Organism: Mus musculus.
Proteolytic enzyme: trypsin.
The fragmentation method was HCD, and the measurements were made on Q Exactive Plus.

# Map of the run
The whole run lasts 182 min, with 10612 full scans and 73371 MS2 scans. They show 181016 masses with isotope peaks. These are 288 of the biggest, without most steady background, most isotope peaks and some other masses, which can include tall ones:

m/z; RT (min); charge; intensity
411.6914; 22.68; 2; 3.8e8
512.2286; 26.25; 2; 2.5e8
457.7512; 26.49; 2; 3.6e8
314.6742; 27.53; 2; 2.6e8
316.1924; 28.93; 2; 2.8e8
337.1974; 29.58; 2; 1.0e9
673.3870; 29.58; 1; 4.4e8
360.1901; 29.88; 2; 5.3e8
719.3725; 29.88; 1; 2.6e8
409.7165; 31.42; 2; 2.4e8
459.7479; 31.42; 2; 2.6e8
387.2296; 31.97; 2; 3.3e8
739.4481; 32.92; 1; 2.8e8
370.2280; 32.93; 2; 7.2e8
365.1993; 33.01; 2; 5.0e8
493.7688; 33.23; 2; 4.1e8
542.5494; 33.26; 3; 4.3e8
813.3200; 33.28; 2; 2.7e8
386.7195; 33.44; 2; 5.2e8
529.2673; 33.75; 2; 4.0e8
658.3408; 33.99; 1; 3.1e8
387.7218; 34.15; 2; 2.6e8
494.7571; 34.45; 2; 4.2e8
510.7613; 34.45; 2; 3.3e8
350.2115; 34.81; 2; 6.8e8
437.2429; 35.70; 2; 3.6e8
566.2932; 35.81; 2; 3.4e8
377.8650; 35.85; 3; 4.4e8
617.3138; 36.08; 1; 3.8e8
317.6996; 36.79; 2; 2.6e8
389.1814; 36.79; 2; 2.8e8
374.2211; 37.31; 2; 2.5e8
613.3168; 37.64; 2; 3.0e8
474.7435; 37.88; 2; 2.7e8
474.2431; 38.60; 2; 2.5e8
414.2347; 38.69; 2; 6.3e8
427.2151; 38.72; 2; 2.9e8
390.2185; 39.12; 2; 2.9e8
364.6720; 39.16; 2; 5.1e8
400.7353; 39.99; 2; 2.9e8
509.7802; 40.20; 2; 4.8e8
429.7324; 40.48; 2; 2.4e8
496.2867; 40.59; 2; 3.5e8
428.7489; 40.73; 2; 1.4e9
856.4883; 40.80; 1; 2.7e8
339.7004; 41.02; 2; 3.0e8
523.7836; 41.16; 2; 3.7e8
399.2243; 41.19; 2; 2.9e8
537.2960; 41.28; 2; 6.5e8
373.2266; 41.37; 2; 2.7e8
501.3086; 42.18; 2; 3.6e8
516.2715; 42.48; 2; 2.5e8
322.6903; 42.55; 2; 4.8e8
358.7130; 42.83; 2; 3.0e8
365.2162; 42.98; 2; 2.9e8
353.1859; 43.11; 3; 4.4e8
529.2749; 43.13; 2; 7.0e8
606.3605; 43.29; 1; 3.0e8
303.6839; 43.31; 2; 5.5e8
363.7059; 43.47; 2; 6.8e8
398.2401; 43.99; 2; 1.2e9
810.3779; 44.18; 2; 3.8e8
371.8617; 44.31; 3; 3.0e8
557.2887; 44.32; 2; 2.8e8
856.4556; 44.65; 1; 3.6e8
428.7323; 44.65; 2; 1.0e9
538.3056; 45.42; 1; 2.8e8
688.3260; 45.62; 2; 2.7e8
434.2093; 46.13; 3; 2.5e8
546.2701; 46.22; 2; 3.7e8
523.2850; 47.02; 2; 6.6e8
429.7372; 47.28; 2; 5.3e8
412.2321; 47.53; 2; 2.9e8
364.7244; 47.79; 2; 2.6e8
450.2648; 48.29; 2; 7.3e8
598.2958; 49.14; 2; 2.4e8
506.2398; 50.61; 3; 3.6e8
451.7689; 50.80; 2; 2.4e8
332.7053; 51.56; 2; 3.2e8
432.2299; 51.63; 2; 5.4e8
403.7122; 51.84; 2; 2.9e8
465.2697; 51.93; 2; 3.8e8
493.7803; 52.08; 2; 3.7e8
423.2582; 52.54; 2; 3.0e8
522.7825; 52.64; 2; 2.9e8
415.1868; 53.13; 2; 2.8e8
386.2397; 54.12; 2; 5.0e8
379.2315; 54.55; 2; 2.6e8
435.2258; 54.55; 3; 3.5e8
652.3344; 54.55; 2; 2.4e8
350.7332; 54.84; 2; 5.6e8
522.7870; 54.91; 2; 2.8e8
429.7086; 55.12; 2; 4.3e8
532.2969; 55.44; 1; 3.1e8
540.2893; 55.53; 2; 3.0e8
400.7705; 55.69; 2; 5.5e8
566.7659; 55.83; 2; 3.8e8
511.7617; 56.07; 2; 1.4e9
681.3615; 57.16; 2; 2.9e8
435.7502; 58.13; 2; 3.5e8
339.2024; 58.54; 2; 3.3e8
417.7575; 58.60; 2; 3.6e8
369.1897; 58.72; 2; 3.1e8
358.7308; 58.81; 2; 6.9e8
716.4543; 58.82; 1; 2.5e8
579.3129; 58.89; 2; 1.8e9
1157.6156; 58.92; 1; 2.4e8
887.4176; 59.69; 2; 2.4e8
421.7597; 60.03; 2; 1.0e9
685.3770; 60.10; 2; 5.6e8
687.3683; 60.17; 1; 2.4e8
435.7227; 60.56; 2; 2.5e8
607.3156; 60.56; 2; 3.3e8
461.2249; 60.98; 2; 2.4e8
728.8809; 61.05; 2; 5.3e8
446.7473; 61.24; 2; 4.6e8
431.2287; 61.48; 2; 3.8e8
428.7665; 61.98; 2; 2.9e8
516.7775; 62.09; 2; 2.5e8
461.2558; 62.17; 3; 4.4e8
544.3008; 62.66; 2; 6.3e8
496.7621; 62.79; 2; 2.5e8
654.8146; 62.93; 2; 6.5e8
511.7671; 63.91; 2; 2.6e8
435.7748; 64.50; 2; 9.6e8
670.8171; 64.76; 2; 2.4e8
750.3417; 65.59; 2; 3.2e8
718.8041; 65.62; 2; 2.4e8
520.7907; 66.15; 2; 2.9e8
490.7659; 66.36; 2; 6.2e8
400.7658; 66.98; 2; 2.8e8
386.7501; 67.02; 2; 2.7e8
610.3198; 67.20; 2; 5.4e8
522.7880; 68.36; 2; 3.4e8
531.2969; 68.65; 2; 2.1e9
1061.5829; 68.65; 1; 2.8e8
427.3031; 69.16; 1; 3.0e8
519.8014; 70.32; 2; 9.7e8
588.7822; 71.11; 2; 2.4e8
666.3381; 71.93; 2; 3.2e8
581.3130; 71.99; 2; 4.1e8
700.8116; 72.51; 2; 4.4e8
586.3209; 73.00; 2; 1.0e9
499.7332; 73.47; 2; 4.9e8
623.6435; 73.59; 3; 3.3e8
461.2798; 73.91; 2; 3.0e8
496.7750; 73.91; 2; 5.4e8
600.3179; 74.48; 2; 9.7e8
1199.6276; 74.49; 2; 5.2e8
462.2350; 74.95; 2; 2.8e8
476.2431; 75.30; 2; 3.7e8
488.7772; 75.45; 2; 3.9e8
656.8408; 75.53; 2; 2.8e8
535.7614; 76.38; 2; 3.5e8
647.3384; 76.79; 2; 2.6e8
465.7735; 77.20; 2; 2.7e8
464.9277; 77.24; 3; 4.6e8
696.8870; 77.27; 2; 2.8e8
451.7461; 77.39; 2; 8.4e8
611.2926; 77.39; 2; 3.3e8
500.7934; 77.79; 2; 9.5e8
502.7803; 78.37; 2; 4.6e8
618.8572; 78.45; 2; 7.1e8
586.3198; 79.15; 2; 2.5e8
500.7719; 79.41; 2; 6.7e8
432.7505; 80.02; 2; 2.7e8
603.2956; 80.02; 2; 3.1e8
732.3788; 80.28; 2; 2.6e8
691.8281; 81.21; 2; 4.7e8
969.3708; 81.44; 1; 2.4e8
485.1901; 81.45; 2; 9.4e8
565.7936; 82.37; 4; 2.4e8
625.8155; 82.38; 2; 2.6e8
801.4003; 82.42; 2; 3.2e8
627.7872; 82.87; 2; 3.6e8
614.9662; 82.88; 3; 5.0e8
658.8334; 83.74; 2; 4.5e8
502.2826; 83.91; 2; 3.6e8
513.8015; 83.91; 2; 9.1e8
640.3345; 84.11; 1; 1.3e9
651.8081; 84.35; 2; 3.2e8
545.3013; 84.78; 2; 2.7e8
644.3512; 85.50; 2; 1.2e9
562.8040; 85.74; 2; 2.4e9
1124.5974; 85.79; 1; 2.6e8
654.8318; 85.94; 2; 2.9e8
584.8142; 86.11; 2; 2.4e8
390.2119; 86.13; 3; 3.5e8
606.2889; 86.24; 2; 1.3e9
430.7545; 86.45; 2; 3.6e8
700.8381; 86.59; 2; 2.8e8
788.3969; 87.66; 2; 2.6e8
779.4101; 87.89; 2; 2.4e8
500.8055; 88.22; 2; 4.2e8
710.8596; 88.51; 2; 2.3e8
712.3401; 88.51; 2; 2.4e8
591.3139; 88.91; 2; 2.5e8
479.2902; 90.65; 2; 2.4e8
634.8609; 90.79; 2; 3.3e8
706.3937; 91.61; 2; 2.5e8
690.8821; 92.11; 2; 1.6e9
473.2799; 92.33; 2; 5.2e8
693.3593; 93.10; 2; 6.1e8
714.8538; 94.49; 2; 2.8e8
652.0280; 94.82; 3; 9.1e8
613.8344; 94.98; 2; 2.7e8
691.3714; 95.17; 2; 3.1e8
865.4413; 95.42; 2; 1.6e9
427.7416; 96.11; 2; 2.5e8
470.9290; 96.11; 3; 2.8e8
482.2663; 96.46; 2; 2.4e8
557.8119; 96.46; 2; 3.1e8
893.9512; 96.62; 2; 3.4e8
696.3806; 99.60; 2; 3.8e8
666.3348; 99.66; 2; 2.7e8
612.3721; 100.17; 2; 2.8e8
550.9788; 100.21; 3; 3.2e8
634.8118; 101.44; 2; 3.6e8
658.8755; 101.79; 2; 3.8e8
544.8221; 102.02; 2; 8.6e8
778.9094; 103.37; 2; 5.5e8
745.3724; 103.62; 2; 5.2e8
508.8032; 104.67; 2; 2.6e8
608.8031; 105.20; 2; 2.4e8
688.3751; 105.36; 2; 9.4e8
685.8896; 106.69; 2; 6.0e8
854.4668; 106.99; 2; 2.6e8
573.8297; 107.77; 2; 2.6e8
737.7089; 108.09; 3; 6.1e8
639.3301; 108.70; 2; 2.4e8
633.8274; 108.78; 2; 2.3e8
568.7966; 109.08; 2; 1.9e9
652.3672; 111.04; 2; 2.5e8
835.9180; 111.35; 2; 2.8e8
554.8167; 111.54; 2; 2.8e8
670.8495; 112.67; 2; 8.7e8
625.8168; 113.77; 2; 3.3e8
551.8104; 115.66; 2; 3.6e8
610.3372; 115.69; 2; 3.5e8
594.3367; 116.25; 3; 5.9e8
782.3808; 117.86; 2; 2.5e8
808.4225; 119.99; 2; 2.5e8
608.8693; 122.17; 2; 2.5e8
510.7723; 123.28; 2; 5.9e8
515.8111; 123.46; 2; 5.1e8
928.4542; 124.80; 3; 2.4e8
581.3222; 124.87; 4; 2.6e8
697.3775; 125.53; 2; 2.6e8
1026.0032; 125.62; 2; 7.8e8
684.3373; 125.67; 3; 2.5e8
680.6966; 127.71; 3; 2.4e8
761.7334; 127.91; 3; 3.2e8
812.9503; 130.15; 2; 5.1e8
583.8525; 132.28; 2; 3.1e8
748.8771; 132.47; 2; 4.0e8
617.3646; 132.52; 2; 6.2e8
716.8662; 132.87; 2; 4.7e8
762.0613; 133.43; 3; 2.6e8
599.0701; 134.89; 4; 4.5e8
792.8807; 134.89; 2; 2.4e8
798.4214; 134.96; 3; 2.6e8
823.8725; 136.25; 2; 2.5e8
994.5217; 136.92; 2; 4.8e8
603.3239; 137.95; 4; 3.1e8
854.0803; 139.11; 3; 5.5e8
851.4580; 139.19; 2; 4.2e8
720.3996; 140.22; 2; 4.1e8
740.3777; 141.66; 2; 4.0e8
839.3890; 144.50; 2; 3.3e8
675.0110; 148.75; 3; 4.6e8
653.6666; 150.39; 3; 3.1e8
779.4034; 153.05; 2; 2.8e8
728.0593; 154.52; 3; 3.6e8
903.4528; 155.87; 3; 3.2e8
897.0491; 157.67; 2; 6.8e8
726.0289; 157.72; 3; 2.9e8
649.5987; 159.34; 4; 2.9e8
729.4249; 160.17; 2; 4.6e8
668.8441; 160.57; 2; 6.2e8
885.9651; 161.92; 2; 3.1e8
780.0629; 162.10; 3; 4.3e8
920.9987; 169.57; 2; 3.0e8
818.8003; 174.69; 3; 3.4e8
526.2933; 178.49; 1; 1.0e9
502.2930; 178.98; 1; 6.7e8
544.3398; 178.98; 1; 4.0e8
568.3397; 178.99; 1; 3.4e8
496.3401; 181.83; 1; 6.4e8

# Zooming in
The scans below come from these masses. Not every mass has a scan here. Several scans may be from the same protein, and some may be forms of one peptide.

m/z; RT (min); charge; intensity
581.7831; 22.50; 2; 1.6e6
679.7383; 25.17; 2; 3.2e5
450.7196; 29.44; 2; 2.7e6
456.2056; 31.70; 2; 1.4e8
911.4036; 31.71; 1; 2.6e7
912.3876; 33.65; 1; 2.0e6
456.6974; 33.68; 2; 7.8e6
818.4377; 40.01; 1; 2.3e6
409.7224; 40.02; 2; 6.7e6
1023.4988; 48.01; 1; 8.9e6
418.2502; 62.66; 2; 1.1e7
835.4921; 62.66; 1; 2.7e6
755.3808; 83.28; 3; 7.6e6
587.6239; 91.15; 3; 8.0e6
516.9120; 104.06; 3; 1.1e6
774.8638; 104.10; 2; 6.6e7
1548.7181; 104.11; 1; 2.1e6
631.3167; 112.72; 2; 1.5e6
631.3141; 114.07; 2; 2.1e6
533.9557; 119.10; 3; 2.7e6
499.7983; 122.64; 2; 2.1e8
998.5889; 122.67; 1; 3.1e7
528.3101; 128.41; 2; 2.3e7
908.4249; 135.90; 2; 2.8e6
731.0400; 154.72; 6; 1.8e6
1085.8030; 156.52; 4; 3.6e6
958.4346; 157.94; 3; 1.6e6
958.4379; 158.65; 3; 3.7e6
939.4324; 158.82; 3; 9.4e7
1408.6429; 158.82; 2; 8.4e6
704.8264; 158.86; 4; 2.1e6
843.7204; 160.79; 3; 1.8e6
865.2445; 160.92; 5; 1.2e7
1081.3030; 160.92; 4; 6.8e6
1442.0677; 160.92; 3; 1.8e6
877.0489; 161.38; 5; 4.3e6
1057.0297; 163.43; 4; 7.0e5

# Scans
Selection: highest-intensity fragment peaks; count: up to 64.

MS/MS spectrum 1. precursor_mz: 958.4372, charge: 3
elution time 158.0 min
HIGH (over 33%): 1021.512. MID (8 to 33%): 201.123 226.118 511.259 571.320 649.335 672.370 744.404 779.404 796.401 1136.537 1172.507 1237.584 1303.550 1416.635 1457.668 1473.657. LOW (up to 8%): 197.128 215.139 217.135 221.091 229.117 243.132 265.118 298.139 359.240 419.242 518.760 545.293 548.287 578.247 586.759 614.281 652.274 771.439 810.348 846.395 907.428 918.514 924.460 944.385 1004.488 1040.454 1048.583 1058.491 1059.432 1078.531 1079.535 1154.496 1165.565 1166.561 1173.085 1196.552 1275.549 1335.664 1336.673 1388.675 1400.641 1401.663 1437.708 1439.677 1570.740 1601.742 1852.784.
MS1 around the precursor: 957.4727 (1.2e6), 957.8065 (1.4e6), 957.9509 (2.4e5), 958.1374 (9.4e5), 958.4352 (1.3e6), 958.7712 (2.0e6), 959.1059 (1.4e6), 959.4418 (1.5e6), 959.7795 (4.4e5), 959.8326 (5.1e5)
Fragment matches: 419.242 y3 +LMR, 548.287 y4 +E, 649.335 y5 +T, 796.401 y6 +F, 924.460 y7 +Q, 1021.512 y8 +P, 511.259 y8^2, 1136.537 y9 +D, 1237.584 y10 +T, 1400.641 y11 +Y, 1457.668 y12 +G, 1570.740 y13 +L, 229.117 b2 +LD, 810.348 b6, 1172.507 b9 +FTN, 586.759 b9^2, 1303.550 b10 +M, 652.274 b10^2, 1416.635 b11 +L, 1473.657 b12 +G, 1852.784 b15 +YTD, 907.428 y7-NH3, 1004.488 y8-NH3, 1040.454 b8-H2O, 1154.496 b9-H2O, 578.247 b9-NH3^2, 201.123 a2, 1275.549 a10, 215.139 internal EL-CO, 221.091 internal GY, 226.118 internal PQ, 243.132 internal EL, 265.118 internal YT
Possible identities:
1. LDWSH[Carbamidomethyl]NFTNMLGYTDPQFTELMR [moderate]

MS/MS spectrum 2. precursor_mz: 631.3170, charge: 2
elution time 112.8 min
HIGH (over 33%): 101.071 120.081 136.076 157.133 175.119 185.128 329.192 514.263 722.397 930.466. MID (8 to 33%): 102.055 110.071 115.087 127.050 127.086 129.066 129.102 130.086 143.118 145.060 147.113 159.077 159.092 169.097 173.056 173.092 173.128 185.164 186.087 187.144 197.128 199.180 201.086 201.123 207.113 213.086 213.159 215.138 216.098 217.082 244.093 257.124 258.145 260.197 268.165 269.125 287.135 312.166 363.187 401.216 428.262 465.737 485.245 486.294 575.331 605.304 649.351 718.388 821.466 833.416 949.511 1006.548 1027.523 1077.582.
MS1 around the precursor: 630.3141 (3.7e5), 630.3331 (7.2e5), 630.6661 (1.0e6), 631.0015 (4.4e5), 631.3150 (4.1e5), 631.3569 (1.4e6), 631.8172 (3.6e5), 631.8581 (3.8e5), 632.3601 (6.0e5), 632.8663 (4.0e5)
Fragment matches: 175.119 y1 +R, 401.216 y3 +PE, 605.304 y5 +GF, 718.388 y6 +L, 833.416 y7 +D, 930.466 y8 +P, 465.737 y8^2, 1027.523 y9 +P, 514.263 y9^2, 287.135 y2-NH3, 207.113 a2, 102.055 immonium E, 120.081 immonium F
Possible identities:
1. SFPPDLGFPER [very high]

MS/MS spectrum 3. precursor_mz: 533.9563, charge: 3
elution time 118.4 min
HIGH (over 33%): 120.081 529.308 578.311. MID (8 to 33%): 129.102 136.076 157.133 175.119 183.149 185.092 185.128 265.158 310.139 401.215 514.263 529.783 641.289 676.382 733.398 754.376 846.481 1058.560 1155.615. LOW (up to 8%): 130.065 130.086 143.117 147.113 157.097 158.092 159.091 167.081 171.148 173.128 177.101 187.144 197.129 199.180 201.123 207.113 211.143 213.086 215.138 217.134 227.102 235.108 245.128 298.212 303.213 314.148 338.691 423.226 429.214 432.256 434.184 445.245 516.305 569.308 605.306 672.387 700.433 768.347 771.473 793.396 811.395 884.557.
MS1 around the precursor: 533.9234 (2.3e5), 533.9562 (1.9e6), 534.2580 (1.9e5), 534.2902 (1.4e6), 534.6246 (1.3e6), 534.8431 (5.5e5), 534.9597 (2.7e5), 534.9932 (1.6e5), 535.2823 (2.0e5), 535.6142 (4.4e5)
Fragment matches: 147.113 y1 +K, 303.213 y2 +R, 432.256 y3 +E, 529.308 y4 +P, 265.158 y4^2, 676.382 y5 +F, 338.691 y5^2, 733.398 y6 +G, 846.481 y7 +L, 1058.560 y9 +PD, 529.783 y9^2, 1155.615 y10 +P, 578.311 y10^2, 211.143 b2 +IP, 445.245 b4 +SF, 754.376 b7 +PPD, 129.102 y1-H2O, 130.086 y1-NH3, 569.308 y10-H2O^2, 183.149 a2, 157.097 internal PS-CO, 167.081 internal PS-H2O, 185.092 internal PS, 207.113 internal SF-CO, 213.086 internal PD, 217.134 internal FP-CO, 227.102 internal PE, 235.108 internal SF, 245.128 internal FP, 310.139 internal PPD, 423.226 internal PPDL, 429.214 internal PSFP, 641.289 internal PSFPPD, 120.081 immonium F
Possible identities:
1. IPSFPPDLGFPERK [very high]
Apparently also in the isolation window: ALLAEGIILR [z=2] - 175.119 y1, 185.128 b2, 298.212 b3, 700.433 y6, 771.473 y7, 884.557 y8

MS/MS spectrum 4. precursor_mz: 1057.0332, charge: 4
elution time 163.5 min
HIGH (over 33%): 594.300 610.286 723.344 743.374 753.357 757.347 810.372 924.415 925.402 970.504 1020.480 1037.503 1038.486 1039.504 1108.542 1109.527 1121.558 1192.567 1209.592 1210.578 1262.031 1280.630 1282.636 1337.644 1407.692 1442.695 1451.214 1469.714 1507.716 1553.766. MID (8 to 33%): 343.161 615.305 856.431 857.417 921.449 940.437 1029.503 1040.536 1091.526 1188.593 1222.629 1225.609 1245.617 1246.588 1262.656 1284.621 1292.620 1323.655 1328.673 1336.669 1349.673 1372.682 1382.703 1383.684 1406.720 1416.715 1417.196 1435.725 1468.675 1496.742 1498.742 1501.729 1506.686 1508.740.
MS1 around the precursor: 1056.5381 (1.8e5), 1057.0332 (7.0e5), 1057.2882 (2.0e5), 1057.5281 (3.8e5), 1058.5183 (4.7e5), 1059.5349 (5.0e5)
Fragment matches: no assignments
Possible identities: unidentified

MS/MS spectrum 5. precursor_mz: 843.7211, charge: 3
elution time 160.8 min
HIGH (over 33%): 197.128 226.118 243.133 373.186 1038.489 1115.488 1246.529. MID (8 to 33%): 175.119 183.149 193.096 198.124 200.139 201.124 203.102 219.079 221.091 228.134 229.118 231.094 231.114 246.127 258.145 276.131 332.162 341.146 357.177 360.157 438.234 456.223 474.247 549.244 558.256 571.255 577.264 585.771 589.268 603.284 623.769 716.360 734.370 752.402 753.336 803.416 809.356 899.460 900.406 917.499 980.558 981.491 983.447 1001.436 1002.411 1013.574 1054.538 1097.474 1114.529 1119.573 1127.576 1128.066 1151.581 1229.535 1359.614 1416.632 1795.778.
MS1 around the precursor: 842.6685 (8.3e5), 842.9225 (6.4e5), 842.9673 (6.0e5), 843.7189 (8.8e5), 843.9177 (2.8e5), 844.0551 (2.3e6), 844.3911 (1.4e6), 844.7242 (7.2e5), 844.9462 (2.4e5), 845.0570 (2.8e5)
Fragment matches: 734.370 y6, 229.118 b2 +LD, 753.336 b6, 900.406 b7 +F, 1001.436 b8 +T, 1115.488 b9 +N, 1246.529 b10 +M, 623.769 b10^2, 1359.614 b11 +L, 1416.632 b12 +G, 1795.778 b15 +YTD, 243.133 y2-H2O, 716.360 y6-H2O, 983.447 b8-H2O, 1097.474 b9-H2O, 549.244 b9-H2O^2, 201.124 a2, 341.146 internal DPQ, 373.186 internal PQF
Possible identities:
1. LDWSHNFTNMLGYTDPQFTEL [high]

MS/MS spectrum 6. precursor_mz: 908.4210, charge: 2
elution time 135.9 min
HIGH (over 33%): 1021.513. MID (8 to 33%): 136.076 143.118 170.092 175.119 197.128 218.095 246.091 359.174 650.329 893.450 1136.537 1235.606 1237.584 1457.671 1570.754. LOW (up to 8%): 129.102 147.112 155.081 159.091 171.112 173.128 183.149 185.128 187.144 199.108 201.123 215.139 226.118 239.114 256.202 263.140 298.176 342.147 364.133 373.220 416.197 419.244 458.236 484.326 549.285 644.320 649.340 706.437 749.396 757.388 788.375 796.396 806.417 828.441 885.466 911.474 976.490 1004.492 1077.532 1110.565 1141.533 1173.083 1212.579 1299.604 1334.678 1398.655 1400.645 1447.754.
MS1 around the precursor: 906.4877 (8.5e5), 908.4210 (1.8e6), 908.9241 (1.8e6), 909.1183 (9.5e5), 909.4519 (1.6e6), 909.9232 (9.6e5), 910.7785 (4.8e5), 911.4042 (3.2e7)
Fragment matches: 175.119 y1 +R, 419.244 y3 +LM, 649.340 y5 +TE, 796.396 y6 +F, 1021.513 y8 +PQ, 1136.537 y9 +D, 1237.584 y10 +T, 1400.645 y11 +Y, 1457.671 y12 +G, 1570.754 y13 +L, 246.091 b2 +NM, 359.174 b3 +L, 416.197 b4 +G, 1004.492 y8-NH3, 342.147 b3-NH3, 218.095 a2, 143.118 internal LG-CO, 171.112 internal LG, 226.118 internal PQ, 136.076 immonium Y
Possible identities:
1. NMLGYTDPQFTELMR [very high]

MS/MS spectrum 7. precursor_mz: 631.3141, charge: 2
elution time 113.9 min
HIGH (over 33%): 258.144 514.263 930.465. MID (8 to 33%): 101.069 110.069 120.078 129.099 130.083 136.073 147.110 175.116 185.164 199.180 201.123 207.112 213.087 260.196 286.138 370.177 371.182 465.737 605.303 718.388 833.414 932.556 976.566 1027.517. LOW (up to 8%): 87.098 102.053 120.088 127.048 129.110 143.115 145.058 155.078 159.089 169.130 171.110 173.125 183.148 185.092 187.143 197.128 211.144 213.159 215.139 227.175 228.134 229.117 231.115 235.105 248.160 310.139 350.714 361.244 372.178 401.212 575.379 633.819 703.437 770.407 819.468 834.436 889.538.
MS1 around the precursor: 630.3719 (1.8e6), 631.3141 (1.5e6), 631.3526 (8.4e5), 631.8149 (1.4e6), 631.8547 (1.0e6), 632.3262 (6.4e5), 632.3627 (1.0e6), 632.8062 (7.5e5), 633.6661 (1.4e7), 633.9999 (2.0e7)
Same precursor as scan 2. Recurring here: that scan's y3, y5, y6, y7, y8, y8^2, y9 and y9^2.
Fragment matches: 175.116 y1 +R, 401.212 y3 +PE, 605.303 y5 +GF, 718.388 y6 +L, 833.414 y7 +D, 930.465 y8 +P, 465.737 y8^2, 1027.517 y9 +P, 514.263 y9^2, 235.105 b2 +SF, 207.112 a2, 286.138 internal DLG, 310.139 internal PPD, 120.078 immonium F
Possible identities:
1. SFPPDLGFPER [very high]

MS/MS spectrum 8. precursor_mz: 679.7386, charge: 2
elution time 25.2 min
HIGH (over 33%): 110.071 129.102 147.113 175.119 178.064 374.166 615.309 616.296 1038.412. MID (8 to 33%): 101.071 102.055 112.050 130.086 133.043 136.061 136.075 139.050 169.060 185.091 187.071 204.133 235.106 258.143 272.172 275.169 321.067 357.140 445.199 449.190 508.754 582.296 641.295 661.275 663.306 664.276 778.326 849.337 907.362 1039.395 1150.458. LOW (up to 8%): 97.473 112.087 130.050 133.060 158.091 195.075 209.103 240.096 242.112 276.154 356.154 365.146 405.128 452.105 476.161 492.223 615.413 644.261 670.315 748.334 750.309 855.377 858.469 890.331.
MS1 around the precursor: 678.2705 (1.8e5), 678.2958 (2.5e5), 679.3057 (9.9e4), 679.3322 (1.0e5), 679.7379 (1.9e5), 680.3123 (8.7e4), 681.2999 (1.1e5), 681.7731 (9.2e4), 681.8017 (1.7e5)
Fragment matches: 175.119 y1 +R, 449.190 y4 +GC[Carbamidomethyl]G, 664.276 y6 +SQ, 778.326 y7 +N, 907.362 y8 +E, 1038.412 y9 +M, 321.067 b2 +C[Carbamidomethyl]C[Carbamidomethyl], 452.105 b3 +M, 158.091 y1-NH3, 890.331 y8-NH3, 133.043 a1, 101.071 immonium Q, 102.055 immonium E, 112.087 immonium R-NH3
Possible identities:
1. C[Carbamidomethyl]C[Carbamidomethyl]MENSQGC[Carbamidomethyl]GR [very high]

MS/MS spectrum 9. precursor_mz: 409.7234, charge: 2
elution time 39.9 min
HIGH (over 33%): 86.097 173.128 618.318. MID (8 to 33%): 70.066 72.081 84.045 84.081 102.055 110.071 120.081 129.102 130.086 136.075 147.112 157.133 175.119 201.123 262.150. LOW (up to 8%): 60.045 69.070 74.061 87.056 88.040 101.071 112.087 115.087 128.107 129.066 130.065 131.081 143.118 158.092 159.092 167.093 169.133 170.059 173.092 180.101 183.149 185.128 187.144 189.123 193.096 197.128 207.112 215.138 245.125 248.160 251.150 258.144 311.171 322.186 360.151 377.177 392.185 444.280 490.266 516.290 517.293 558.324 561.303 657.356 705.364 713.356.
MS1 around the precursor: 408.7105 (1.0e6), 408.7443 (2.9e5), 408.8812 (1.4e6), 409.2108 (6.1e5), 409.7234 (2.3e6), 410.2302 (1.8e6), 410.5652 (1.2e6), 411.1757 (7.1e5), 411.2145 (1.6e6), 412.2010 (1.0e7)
Fragment matches: 175.119 y1 +R, 262.150 y2 +S, 377.177 y3 +D, 490.266 y4 +I, 561.303 y5 +A, 618.318 y6 +G, 201.123 b2 +SI, 258.144 b3 +G, 158.092 y1-NH3, 245.125 y2-NH3, 360.151 y3-NH3, 311.171 b4-H2O, 60.045 a1, 173.128 a2, 101.071 internal GA-CO, 129.066 internal GA, 157.133 internal AI-CO, 185.128 internal AI, 86.097 immonium L/I, 88.040 immonium D, 112.087 immonium R-NH3
Possible identities:
1. SIGAIDSR [very high]

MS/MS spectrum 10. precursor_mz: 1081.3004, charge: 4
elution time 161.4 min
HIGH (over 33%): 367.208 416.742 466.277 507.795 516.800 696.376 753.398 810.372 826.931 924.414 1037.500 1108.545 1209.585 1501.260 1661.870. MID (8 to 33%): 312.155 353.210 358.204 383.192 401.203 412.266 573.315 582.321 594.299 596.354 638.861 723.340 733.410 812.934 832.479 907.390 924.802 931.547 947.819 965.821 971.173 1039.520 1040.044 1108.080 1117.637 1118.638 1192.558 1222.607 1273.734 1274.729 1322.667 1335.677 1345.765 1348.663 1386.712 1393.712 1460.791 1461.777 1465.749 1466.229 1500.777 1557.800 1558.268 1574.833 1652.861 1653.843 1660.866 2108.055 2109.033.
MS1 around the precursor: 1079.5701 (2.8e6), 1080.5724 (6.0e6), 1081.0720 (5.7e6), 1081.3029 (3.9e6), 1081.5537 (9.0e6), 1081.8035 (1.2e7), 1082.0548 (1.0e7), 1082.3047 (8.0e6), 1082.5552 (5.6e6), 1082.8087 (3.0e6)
Fragment matches: 594.299 y5, 723.340 y6 +E, 810.372 y7 +S, 924.414 y8 +N, 1037.500 y9 +L, 1108.545 y10 +A, 1209.585 y11 +T, 1322.667 y12 +I, 1393.712 y13 +A, 2108.055 y20, 1335.677 y25^2, 1466.229 y27^2 +NF, 412.266 b4, 596.354 b6 +PS, 733.410 b7 +H, 367.208 b7^2, 832.479 b8 +V, 416.742 b8^2, 931.547 b9 +V, 466.277 b9^2, 516.800 b10^2 +T, 582.321 b11^2 +M, 638.861 b12^2 +L, 696.376 b13^2 +D, 753.398 b14^2 +N, 1652.861 b15 +F, 826.931 b15^2, 1108.080 b20^2, 907.390 y8-NH3, 1192.558 y11-NH3, 358.204 b7-H2O^2, 507.795 b10-H2O^2, 573.315 b11-H2O^2
Possible identities:
1. RAALPSHVVTMLDNFPTNLHPMSQLSAAITALNSESNFAR [very high]

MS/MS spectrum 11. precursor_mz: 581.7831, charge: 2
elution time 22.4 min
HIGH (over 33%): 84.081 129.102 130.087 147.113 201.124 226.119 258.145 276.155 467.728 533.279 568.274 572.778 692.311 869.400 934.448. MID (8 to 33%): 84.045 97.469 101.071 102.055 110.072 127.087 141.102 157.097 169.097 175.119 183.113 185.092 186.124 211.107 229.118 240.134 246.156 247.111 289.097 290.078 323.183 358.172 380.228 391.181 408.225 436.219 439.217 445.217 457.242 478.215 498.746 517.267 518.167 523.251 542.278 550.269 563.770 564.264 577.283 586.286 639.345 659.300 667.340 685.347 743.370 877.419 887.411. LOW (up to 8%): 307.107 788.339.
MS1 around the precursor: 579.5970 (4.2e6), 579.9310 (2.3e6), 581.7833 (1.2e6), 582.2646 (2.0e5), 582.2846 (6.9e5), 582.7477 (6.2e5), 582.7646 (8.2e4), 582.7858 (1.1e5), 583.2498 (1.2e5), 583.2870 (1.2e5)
Fragment matches: 147.113 y1 +K, 276.155 y2 +E, 391.181 y3 +D, 478.215 y4 +S, 577.283 y5 +V, 692.311 y6 +D, 877.419 y7 +K[Carbamidomethyl], 439.217 y7^2, 934.448 y8 +G, 467.728 y8^2, 517.267 y9^2 +V, 229.118 b2 +EV, 586.286 b5 +GK[Carbamidomethyl]D, 685.347 b6 +V, 887.411 b8 +SD, 129.102 y1-H2O, 130.087 y1-NH3, 211.107 b2-H2O, 568.274 b5-H2O, 667.340 b6-H2O, 869.400 b8-H2O, 102.055 a1, 201.124 a2, 258.145 a3, 572.778 parent-H2O^2, 157.097 internal VG, 358.172 internal GK[Carbamidomethyl]D, 457.242 internal VGK[Carbamidomethyl]D, 84.045 immonium E-H2O, 84.081 immonium K-NH3
Possible identities:
1. EVGK[Carbamidomethyl]DVSDEK [moderate]

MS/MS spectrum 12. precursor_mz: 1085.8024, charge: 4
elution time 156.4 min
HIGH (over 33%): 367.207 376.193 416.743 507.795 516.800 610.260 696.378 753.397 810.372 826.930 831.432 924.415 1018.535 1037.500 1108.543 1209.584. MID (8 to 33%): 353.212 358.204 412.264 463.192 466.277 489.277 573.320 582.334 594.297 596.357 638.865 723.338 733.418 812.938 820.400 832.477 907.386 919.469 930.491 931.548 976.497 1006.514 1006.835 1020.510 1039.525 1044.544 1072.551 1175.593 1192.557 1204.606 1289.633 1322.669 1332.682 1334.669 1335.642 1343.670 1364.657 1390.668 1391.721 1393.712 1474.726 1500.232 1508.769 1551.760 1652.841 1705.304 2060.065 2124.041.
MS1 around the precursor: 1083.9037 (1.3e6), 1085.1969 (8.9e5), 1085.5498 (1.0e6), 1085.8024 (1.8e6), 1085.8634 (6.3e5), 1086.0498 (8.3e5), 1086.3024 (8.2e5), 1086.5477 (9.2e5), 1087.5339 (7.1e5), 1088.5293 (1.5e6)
Fragment matches: 594.297 y5, 723.338 y6 +E, 810.372 y7 +S, 924.415 y8 +N, 1037.500 y9 +L, 1108.543 y10 +A, 1209.584 y11 +T, 1322.669 y12 +I, 1393.712 y13 +A, 1551.760 y15 +SA, 2124.041 y20, 1343.670 y25^2, 412.264 b4, 596.357 b6 +PS, 733.418 b7 +H, 367.207 b7^2, 832.477 b8 +V, 416.743 b8^2, 931.548 b9 +V, 466.277 b9^2, 516.800 b10^2 +T, 638.865 b12^2 +ML, 696.378 b13^2 +D, 753.397 b14^2 +N, 1652.841 b15 +F, 826.930 b15^2, 1508.769 b28^2, 376.193 y3-NH3, 907.386 y8-NH3, 1192.557 y11-NH3, 1334.669 y25-H2O^2, 358.204 b7-H2O^2, 507.795 b10-H2O^2, 573.320 b11-H2O^2, 2060.065 b19-H2O, 1500.232 b28-NH3^2
Possible identities:
1. RAALPSHVVTMLDNFPTNLHPM[Oxidation]SQLSAAITALNSESNFAR isolated at M+2 [high]

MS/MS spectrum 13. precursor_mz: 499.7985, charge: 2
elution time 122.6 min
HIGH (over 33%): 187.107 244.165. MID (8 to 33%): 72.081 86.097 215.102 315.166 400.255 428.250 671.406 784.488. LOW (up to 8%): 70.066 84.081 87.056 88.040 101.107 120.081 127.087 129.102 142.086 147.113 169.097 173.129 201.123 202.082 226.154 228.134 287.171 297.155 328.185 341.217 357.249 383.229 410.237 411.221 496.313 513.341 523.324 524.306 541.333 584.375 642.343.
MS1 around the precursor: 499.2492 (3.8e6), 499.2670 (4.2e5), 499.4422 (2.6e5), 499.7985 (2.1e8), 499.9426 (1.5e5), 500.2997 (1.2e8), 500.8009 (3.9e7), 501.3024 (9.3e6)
Fragment matches: 147.113 y1 +K, 244.165 y2 +P, 357.249 y3 +I, 584.375 y5 +NL, 671.406 y6 +S, 784.488 y7 +L, 215.102 b2 +DV, 328.185 b3 +L, 642.343 b6 +SNL, 129.102 y1-H2O, 226.154 y2-H2O, 88.040 a1, 187.107 a2, 173.129 internal LS-CO, 201.123 internal LS, 202.082 internal SN, 228.134 internal NL, 297.155 internal LSN-H2O, 315.166 internal LSN, 341.217 internal NLI, 428.250 internal LSNL, 70.066 immonium P, 72.081 immonium V, 84.081 immonium K-NH3, 86.097 immonium L/I, 87.056 immonium N, 101.107 immonium K
Possible identities:
1. DVLSNLIPK [very high]

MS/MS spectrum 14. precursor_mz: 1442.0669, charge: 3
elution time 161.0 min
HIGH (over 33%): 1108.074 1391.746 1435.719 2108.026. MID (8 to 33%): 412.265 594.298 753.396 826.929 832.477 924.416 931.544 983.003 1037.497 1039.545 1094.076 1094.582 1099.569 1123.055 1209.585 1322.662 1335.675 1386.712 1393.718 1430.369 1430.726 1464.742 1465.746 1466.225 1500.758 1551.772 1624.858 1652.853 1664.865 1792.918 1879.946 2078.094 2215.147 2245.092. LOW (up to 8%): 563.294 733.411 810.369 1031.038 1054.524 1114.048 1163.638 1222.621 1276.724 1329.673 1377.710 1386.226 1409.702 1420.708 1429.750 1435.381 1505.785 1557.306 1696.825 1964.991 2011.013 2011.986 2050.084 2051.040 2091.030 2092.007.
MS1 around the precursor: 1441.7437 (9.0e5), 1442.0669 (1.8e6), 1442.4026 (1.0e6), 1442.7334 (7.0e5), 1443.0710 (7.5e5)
Fragment matches: 594.298 y5, 810.369 y7 +SE, 924.416 y8 +N, 1037.497 y9 +L, 1209.585 y11 +TA, 1322.662 y12 +I, 1393.718 y13 +A, 1464.742 y14 +A, 1551.772 y15 +S, 1664.865 y16 +L, 1792.918 y17 +Q, 1879.946 y18 +S, 2011.013 y19 +M, 2108.026 y20 +P, 1054.524 y20^2, 2245.092 y21 +H, 1123.055 y21^2, 1335.675 y25^2, 1466.225 y27^2 +NF, 412.265 b4, 733.411 b7 +PSH, 832.477 b8 +V, 931.544 b9 +V, 1163.638 b11 +TM, 1276.724 b12 +L, 1391.746 b13 +D, 1505.785 b14 +N, 753.396 b14^2, 1652.853 b15 +F, 826.929 b15^2, 1964.991 b18 +PTN, 983.003 b18^2, 2078.094 b19 +L, 1039.545 b19^2, 2215.147 b20 +H, 1108.074 b20^2, 1329.673 b24^2, 1386.226 b25^2 +L, 1500.758 b28^2 +SAA, 1557.306 b29^2 +I, 2091.030 y20-NH3, 1114.048 y21-H2O^2, 1031.038 b19-NH3^2, 1099.569 b20-NH3^2, 1377.710 b25-NH3^2, 1420.708 b26-H2O^2, 1624.858 a15, 2050.084 a19, 1435.381 parent-H2O^3, 1435.719 parent-NH3^3, 563.294 internal PTNLH, 1465.746 y14 isotope
Possible identities:
1. RAALPSHVVTMLDNFPTNLHPMSQLSAAITALNSESNFAR isolated at M+2 [very high]

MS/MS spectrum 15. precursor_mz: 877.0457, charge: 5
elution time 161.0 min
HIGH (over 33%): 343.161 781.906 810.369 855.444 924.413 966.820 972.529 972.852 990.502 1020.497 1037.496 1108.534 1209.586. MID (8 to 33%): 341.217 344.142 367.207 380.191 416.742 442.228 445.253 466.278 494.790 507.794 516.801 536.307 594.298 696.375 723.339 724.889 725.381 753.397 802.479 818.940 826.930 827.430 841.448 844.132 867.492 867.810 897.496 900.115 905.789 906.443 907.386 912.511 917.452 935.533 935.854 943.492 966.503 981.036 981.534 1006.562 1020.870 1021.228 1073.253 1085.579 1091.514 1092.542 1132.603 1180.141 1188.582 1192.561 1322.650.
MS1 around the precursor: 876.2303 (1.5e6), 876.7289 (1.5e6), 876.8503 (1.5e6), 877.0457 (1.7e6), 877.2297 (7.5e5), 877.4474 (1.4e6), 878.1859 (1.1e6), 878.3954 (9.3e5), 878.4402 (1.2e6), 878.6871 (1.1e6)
Fragment matches: no assignments
Possible identities: no confident match

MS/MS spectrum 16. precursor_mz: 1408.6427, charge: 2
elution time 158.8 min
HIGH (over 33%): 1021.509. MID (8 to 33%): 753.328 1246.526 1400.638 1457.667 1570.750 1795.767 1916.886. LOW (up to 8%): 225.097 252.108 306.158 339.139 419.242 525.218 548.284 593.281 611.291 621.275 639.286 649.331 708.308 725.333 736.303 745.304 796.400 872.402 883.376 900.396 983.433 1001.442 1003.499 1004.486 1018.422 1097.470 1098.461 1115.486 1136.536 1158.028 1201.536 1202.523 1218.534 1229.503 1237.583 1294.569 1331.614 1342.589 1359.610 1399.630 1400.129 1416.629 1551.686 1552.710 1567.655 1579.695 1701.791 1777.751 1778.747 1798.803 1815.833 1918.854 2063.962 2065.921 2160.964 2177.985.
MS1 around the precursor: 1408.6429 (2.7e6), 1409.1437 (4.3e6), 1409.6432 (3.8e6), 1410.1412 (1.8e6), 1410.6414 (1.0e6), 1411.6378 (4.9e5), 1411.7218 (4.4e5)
Against scan 5, this peptide measures about 287.13 Da heavier. Recurring here: that scan's b6, b7, b8, b9, b10, b11, b12 and b15. Moved by the same mass: scan 5's y6 to 1021.509 (y8 here).
Fragment matches: 306.158 y2 +MR, 419.242 y3 +L, 548.284 y4 +E, 649.331 y5 +T, 796.400 y6 +F, 1021.509 y8 +PQ, 1136.536 y9 +D, 1237.583 y10 +T, 1400.638 y11 +Y, 1457.667 y12 +G, 1570.750 y13 +L, 1701.791 y14 +M, 1815.833 y15 +N, 1916.886 y16 +T, 2063.962 y17 +F, 2177.985 y18 +N, 1158.028 y19^2 +H, 1201.536 y20^2 +S, 639.286 b5, 753.328 b6 +N, 900.396 b7 +F, 1001.442 b8 +T, 1115.486 b9 +N, 1246.526 b10 +M, 1359.610 b11 +L, 1416.629 b12 +G, 1579.695 b13 +Y, 1795.767 b15 +TD, 1003.499 y8-H2O, 1004.486 y8-NH3, 1798.803 y15-NH3, 2160.964 y18-NH3, 621.275 b5-H2O, 736.303 b6-NH3, 883.376 b7-NH3, 983.433 b8-H2O, 1097.470 b9-H2O, 1098.461 b9-NH3, 1229.503 b10-NH3, 1342.589 b11-NH3, 1777.751 b15-H2O, 1778.747 b15-NH3, 611.291 a5, 725.333 a6, 872.402 a7, 1218.534 a10, 1331.614 a11, 1399.630 parent-H2O^2, 1400.129 parent-NH3^2, 225.097 internal SH, 252.108 internal HN, 339.139 internal SHN, 525.218 internal WSHN
Possible identities:
1. LDWSHNFTNMLGYTDPQFTELMR [very high]

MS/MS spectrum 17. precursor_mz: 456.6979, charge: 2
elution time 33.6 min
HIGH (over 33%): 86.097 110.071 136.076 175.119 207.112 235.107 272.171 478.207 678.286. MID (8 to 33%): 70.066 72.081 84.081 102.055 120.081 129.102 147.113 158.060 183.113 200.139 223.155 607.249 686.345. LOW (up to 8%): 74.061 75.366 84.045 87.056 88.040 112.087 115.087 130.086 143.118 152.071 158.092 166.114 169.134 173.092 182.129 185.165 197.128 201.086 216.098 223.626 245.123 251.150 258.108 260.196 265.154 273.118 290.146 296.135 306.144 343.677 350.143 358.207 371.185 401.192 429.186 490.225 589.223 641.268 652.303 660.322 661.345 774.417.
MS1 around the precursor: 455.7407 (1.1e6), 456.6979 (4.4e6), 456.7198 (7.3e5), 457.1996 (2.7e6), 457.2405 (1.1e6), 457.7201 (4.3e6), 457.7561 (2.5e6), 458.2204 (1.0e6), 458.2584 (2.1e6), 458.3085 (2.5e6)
Fragment matches: 175.119 y1 +R, 290.146 y2 +N[Deamidated], 478.207 y4 +GM, 607.249 y5 +E, 678.286 y6 +A, 235.107 b2 +AY, 306.144 b3 +A, 158.092 y1-NH3, 273.118 y2-NH3, 207.112 a2, 173.092 internal AE-CO, 201.086 internal AE, 258.108 internal AEG, 84.045 immonium E-H2O, 102.055 immonium E, 112.087 immonium R-NH3, 136.076 immonium Y
Possible identities:
1. AYAEGMN[Deamidated]R [very high]

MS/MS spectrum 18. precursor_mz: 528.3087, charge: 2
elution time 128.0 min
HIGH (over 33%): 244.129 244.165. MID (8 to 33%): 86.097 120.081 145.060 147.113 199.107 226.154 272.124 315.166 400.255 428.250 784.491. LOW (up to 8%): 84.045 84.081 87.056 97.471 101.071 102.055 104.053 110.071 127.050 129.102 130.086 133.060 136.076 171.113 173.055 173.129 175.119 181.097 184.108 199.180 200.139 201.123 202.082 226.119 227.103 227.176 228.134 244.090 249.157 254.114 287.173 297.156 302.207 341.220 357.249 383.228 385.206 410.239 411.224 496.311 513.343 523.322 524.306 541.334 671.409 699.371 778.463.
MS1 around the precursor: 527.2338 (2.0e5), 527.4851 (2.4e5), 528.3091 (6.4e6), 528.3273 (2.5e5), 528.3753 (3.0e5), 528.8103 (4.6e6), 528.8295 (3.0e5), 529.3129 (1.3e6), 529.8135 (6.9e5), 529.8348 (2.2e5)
Compared with scan 13, the neutral mass is about 57.02 Da heavier. Shared peaks include scan 13's y1, y2, y3, y6 and y7. Moved by the same mass: that scan's b2 to 272.124, b3 to 385.206, b6 to 699.371.
Fragment matches: 147.113 y1 +K, 244.165 y2 +P, 357.249 y3 +I, 671.409 y6 +SNL, 784.491 y7 +L, 173.055 b1 +[Carbamidomethyl]-D, 272.124 b2 +V, 385.206 b3 +L, 699.371 b6 +SNL, 129.102 y1-H2O, 130.086 y1-NH3, 226.154 y2-H2O, 254.114 b2-H2O, 145.060 a1, 244.129 a2, 173.129 internal LS-CO, 199.180 internal LI-CO, 200.139 internal NL-CO, 201.123 internal LS, 202.082 internal SN, 227.176 internal LI, 228.134 internal NL, 297.156 internal LSN-H2O, 315.166 internal LSN, 341.220 internal NLI, 428.250 internal LSNL, 84.081 immonium K-NH3, 86.097 immonium L/I, 87.056 immonium N
Possible identities:
1. [Carbamidomethyl]-DVLSNLIPK [high]
2. D[Carbamidomethyl]VLSNLIPK [very low]

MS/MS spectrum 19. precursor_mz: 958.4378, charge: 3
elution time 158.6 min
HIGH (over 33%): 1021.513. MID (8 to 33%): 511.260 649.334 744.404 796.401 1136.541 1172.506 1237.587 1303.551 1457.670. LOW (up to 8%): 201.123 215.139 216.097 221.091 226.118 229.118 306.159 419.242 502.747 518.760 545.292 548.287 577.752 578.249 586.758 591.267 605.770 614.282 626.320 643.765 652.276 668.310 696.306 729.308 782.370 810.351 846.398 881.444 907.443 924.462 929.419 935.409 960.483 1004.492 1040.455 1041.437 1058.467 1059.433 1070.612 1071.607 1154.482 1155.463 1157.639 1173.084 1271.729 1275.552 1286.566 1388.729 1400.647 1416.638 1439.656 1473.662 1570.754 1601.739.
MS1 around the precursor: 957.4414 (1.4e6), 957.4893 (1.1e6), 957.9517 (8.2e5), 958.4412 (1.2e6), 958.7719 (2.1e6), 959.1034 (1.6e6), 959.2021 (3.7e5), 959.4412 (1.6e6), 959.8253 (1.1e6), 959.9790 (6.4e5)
Against scan 16, this peptide measures about 57.02 Da heavier. Recurring here: scan 16's y5, y6, y8, y9, y10, y11, y12 and y13. Moved by the same mass: scan 16's b5 to 696.306, b6 to 810.351, b8 to 1058.467, b9 to 1172.506, b10 to 1303.551.
Fragment matches: 306.159 y2 +MR, 419.242 y3 +L, 548.287 y4 +E, 649.334 y5 +T, 796.401 y6 +F, 924.462 y7 +Q, 1021.513 y8 +P, 511.260 y8^2, 1136.541 y9 +D, 1237.587 y10 +T, 1400.647 y11 +Y, 1457.670 y12 +G, 1570.754 y13 +L, 229.118 b2 +LD, 696.306 b5 +WSH[Carbamidomethyl], 810.351 b6 +N, 1058.467 b8 +FT, 1172.506 b9 +N, 586.758 b9^2, 1303.551 b10 +M, 652.276 b10^2, 1416.638 b11 +L, 1473.662 b12 +G, 1004.492 y8-NH3, 502.747 y8-NH3^2, 1439.656 y12-H2O, 1040.455 b8-H2O, 1041.437 b8-NH3, 577.752 b9-H2O^2, 578.249 b9-NH3^2, 643.765 b10-NH3^2, 201.123 a2, 668.310 a5, 1275.552 a10, 216.097 internal TN, 221.091 internal GY, 226.118 internal PQ
Possible identities:
1. LDWSH[Carbamidomethyl]NFTNMLGYTDPQFTELMR [low]
2. [Carbamidomethyl]-LDWSHNFTNMLGYTDPQFTELMR [very low]

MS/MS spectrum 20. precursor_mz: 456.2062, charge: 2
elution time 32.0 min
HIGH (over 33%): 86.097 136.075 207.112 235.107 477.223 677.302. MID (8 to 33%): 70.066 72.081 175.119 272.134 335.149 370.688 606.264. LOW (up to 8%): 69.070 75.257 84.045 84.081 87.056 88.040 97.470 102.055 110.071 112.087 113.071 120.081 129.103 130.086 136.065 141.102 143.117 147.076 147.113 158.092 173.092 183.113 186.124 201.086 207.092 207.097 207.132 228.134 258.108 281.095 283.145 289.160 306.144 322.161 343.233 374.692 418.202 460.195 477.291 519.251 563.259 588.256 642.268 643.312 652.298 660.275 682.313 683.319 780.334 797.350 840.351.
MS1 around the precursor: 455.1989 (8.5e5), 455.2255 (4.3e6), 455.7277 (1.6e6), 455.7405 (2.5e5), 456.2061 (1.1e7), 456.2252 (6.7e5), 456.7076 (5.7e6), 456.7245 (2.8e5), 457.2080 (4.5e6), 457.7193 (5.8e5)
Compared with scan 17, the neutral mass is about 0.98 Da lighter. Shared peaks include that scan's b2, b3 and y1. Shifted by that mass: that scan's y2 to 289.160, y4 to 477.223, y5 to 606.264, y6 to 677.302.
Fragment matches: 175.119 y1 +R, 289.160 y2 +N, 477.223 y4 +GM, 606.264 y5 +E, 677.302 y6 +A, 235.107 b2 +AY, 306.144 b3 +A, 158.092 y1-NH3, 272.134 y2-NH3, 460.195 y4-NH3, 588.256 y5-H2O, 660.275 y6-NH3, 207.112 a2, 173.092 internal AE-CO, 201.086 internal AE, 258.108 internal AEG, 84.045 immonium E-H2O, 87.056 immonium N, 102.055 immonium E, 112.087 immonium R-NH3, 136.075 immonium Y
Possible identities:
1. AYAEGMNR [very high]

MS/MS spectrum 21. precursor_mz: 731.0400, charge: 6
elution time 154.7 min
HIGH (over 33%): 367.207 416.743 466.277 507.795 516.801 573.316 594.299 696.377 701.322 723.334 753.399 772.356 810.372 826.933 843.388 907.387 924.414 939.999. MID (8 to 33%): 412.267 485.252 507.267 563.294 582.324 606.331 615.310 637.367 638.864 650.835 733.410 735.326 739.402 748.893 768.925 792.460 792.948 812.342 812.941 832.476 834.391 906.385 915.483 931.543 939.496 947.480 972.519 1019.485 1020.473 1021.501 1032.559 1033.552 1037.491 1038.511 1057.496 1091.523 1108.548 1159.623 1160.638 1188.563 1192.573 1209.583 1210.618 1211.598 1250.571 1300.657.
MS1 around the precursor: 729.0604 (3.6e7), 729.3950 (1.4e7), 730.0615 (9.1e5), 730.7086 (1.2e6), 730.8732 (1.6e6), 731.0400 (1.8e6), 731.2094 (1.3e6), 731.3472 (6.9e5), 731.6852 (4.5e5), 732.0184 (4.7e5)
Fragment matches: no assignments
Possible identities: none found

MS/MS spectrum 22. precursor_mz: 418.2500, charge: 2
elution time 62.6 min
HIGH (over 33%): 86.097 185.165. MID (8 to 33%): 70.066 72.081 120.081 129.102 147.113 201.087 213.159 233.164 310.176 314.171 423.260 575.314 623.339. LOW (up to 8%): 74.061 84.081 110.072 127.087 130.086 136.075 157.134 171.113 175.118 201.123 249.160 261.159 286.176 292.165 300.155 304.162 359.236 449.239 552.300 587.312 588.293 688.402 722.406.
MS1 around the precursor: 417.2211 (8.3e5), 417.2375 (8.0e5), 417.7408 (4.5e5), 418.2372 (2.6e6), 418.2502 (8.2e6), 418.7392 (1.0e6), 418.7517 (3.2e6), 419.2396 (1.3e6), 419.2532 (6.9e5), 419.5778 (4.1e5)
Fragment matches: 147.113 y1 +K, 310.176 y2 +Y, 423.260 y3 +L, 552.300 y4 +Q[Deamidated], 623.339 y5 +A, 722.406 y6 +V, 213.159 b2 +LV, 129.102 y1-H2O, 130.086 y1-NH3, 292.165 y2-H2O, 185.165 a2, 171.113 internal VA, 201.087 internal AQ[Deamidated], 300.155 internal VAQ[Deamidated], 314.171 internal AQ[Deamidated]L, 72.081 immonium V, 84.081 immonium K-NH3, 86.097 immonium L/I, 136.075 immonium Y
Possible identities:
1. LVAQ[Deamidated]LYK [very high]

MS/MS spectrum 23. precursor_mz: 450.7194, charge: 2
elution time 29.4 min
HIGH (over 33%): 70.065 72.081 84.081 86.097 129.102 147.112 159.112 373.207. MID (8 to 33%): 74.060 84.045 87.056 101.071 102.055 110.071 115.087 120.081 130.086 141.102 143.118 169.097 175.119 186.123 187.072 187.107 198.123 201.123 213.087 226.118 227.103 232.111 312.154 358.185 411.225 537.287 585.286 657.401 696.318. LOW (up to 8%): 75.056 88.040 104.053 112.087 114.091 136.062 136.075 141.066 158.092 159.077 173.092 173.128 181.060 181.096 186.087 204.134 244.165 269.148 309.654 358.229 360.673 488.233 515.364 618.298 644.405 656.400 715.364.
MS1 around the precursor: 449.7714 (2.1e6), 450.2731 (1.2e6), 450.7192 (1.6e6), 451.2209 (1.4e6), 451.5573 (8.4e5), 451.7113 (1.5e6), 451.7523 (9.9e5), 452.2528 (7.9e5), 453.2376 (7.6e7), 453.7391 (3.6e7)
Fragment matches: 147.112 y1 +K, 373.207 y3 +PE, 488.233 y4 +D, 585.286 y5 +P, 187.107 b2 +SV, 129.102 y1-H2O, 130.086 y1-NH3, 696.318 y6-H2O, 169.097 b2-H2O, 159.112 a2, 70.065 immonium P, 72.081 immonium V, 84.045 immonium E-H2O, 84.081 immonium K-NH3, 88.040 immonium D, 102.055 immonium E
Possible identities:
1. SVEPDPEK [very high]

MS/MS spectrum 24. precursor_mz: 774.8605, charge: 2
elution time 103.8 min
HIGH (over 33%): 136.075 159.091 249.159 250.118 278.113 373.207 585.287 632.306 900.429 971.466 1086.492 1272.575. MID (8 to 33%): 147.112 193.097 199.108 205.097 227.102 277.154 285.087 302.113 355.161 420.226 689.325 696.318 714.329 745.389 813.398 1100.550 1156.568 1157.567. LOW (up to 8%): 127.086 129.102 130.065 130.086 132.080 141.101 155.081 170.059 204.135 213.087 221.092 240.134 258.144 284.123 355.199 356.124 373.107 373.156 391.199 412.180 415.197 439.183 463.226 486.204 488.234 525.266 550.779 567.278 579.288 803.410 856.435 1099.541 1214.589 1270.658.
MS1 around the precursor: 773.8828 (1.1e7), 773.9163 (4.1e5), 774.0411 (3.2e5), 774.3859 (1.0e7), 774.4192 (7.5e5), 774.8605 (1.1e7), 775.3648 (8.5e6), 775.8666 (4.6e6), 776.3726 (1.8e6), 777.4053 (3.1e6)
Against scan 23, the neutral mass is about 648.28 Da heavier. Recurring here: that scan's y1, y3, y4 and y5.
Fragment matches: 147.112 y1 +K, 373.207 y3 +PE, 488.234 y4 +D, 585.287 y5 +P, 714.329 y6 +E, 813.398 y7 +V, 900.429 y8 +S, 971.466 y9 +A, 1086.492 y10 +D, 1272.575 y11 +W, 277.154 b2 +YL, 129.102 y1-H2O, 130.086 y1-NH3, 258.144 y2-H2O, 355.199 y3-H2O, 567.278 y5-H2O, 696.318 y6-H2O, 249.159 a2, 199.108 internal EP-CO, 213.087 internal PD, 227.102 internal EP, 302.113 internal WD, 415.197 internal LWD, 439.183 internal EPDP, 136.075 immonium Y, 159.091 immonium W
Possible identities:
1. YLWDASVEPDPEK [high]

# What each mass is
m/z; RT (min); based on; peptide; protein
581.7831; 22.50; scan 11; EVGK[Carbamidomethyl]DVSDEK (uncertain); Cs, if the peptide is right
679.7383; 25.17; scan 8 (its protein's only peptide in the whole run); C[Carbamidomethyl]C[Carbamidomethyl]MENSQGC[Carbamidomethyl]GR; Tspan9 (rests on one peptide)
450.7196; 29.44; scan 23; SVEPDPEK; Ndufb7
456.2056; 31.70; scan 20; AYAEGMNR; Cs
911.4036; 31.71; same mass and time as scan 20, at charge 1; AYAEGMNR; Cs
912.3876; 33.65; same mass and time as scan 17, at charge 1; AYAEGMN[Deamidated]R; Cs
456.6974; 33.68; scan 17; AYAEGMN[Deamidated]R; Cs
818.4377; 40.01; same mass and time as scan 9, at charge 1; SIGAIDSR; Cs
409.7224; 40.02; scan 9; SIGAIDSR; Cs
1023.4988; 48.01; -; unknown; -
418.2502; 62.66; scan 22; LVAQ[Deamidated]LYK; Cs
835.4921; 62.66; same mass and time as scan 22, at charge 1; LVAQ[Deamidated]LYK; Cs
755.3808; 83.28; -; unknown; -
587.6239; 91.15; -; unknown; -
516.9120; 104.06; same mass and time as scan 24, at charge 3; YLWDASVEPDPEK; Ndufb7
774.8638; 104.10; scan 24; YLWDASVEPDPEK; Ndufb7
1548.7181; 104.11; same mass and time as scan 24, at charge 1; YLWDASVEPDPEK; Ndufb7
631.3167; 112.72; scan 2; SFPPDLGFPER; Ndufb7
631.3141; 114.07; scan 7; SFPPDLGFPER; Ndufb7
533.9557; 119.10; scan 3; IPSFPPDLGFPERK; Ndufb7
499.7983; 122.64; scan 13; DVLSNLIPK; Cs
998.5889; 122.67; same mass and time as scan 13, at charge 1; DVLSNLIPK; Cs
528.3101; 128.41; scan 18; [Carbamidomethyl]-DVLSNLIPK (site uncertain); Cs
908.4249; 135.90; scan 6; NMLGYTDPQFTELMR; Cs
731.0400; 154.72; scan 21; unknown; -
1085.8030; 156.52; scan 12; RAALPSHVVTMLDNFPTNLHPM[Oxidation]SQLSAAITALNSESNFAR isolated at M+2; Cs
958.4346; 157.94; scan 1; LDWSH[Carbamidomethyl]NFTNMLGYTDPQFTELMR (uncertain); Cs, if the peptide is right
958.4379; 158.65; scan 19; LDWSH[Carbamidomethyl]NFTNMLGYTDPQFTELMR (uncertain); Cs, if the peptide is right
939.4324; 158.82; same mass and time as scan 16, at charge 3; LDWSHNFTNMLGYTDPQFTELMR; Cs
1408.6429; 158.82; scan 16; LDWSHNFTNMLGYTDPQFTELMR; Cs
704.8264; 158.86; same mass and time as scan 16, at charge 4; LDWSHNFTNMLGYTDPQFTELMR; Cs
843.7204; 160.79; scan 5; LDWSHNFTNMLGYTDPQFTEL; Cs
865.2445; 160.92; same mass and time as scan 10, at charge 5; RAALPSHVVTMLDNFPTNLHPMSQLSAAITALNSESNFAR; Cs
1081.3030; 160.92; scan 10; RAALPSHVVTMLDNFPTNLHPMSQLSAAITALNSESNFAR; Cs
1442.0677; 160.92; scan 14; RAALPSHVVTMLDNFPTNLHPMSQLSAAITALNSESNFAR isolated at M+2; Cs
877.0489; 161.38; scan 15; unknown; -
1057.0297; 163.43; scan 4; unknown; -

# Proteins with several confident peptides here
- Scans 2, 3, 7, 23 and 24: 4 peptides of NADH dehydrogenase [ubiquinone] 1 beta subcomplex subunit 7 (Ndufb7, Q9CR61). These scans cover residues 9-35 of its 137 residues.
- Scans 5, 6, 9, 10, 12, 13, 14, 16, 17, 18, 20 and 22: 8 peptides of Citrate synthase, mitochondrial (Cs, Q9CZU6). These scans cover residues 35-43, 144-191, 226-256 and 376-382 of its 464 residues. Scans 1, 11 and 19 may belong here too.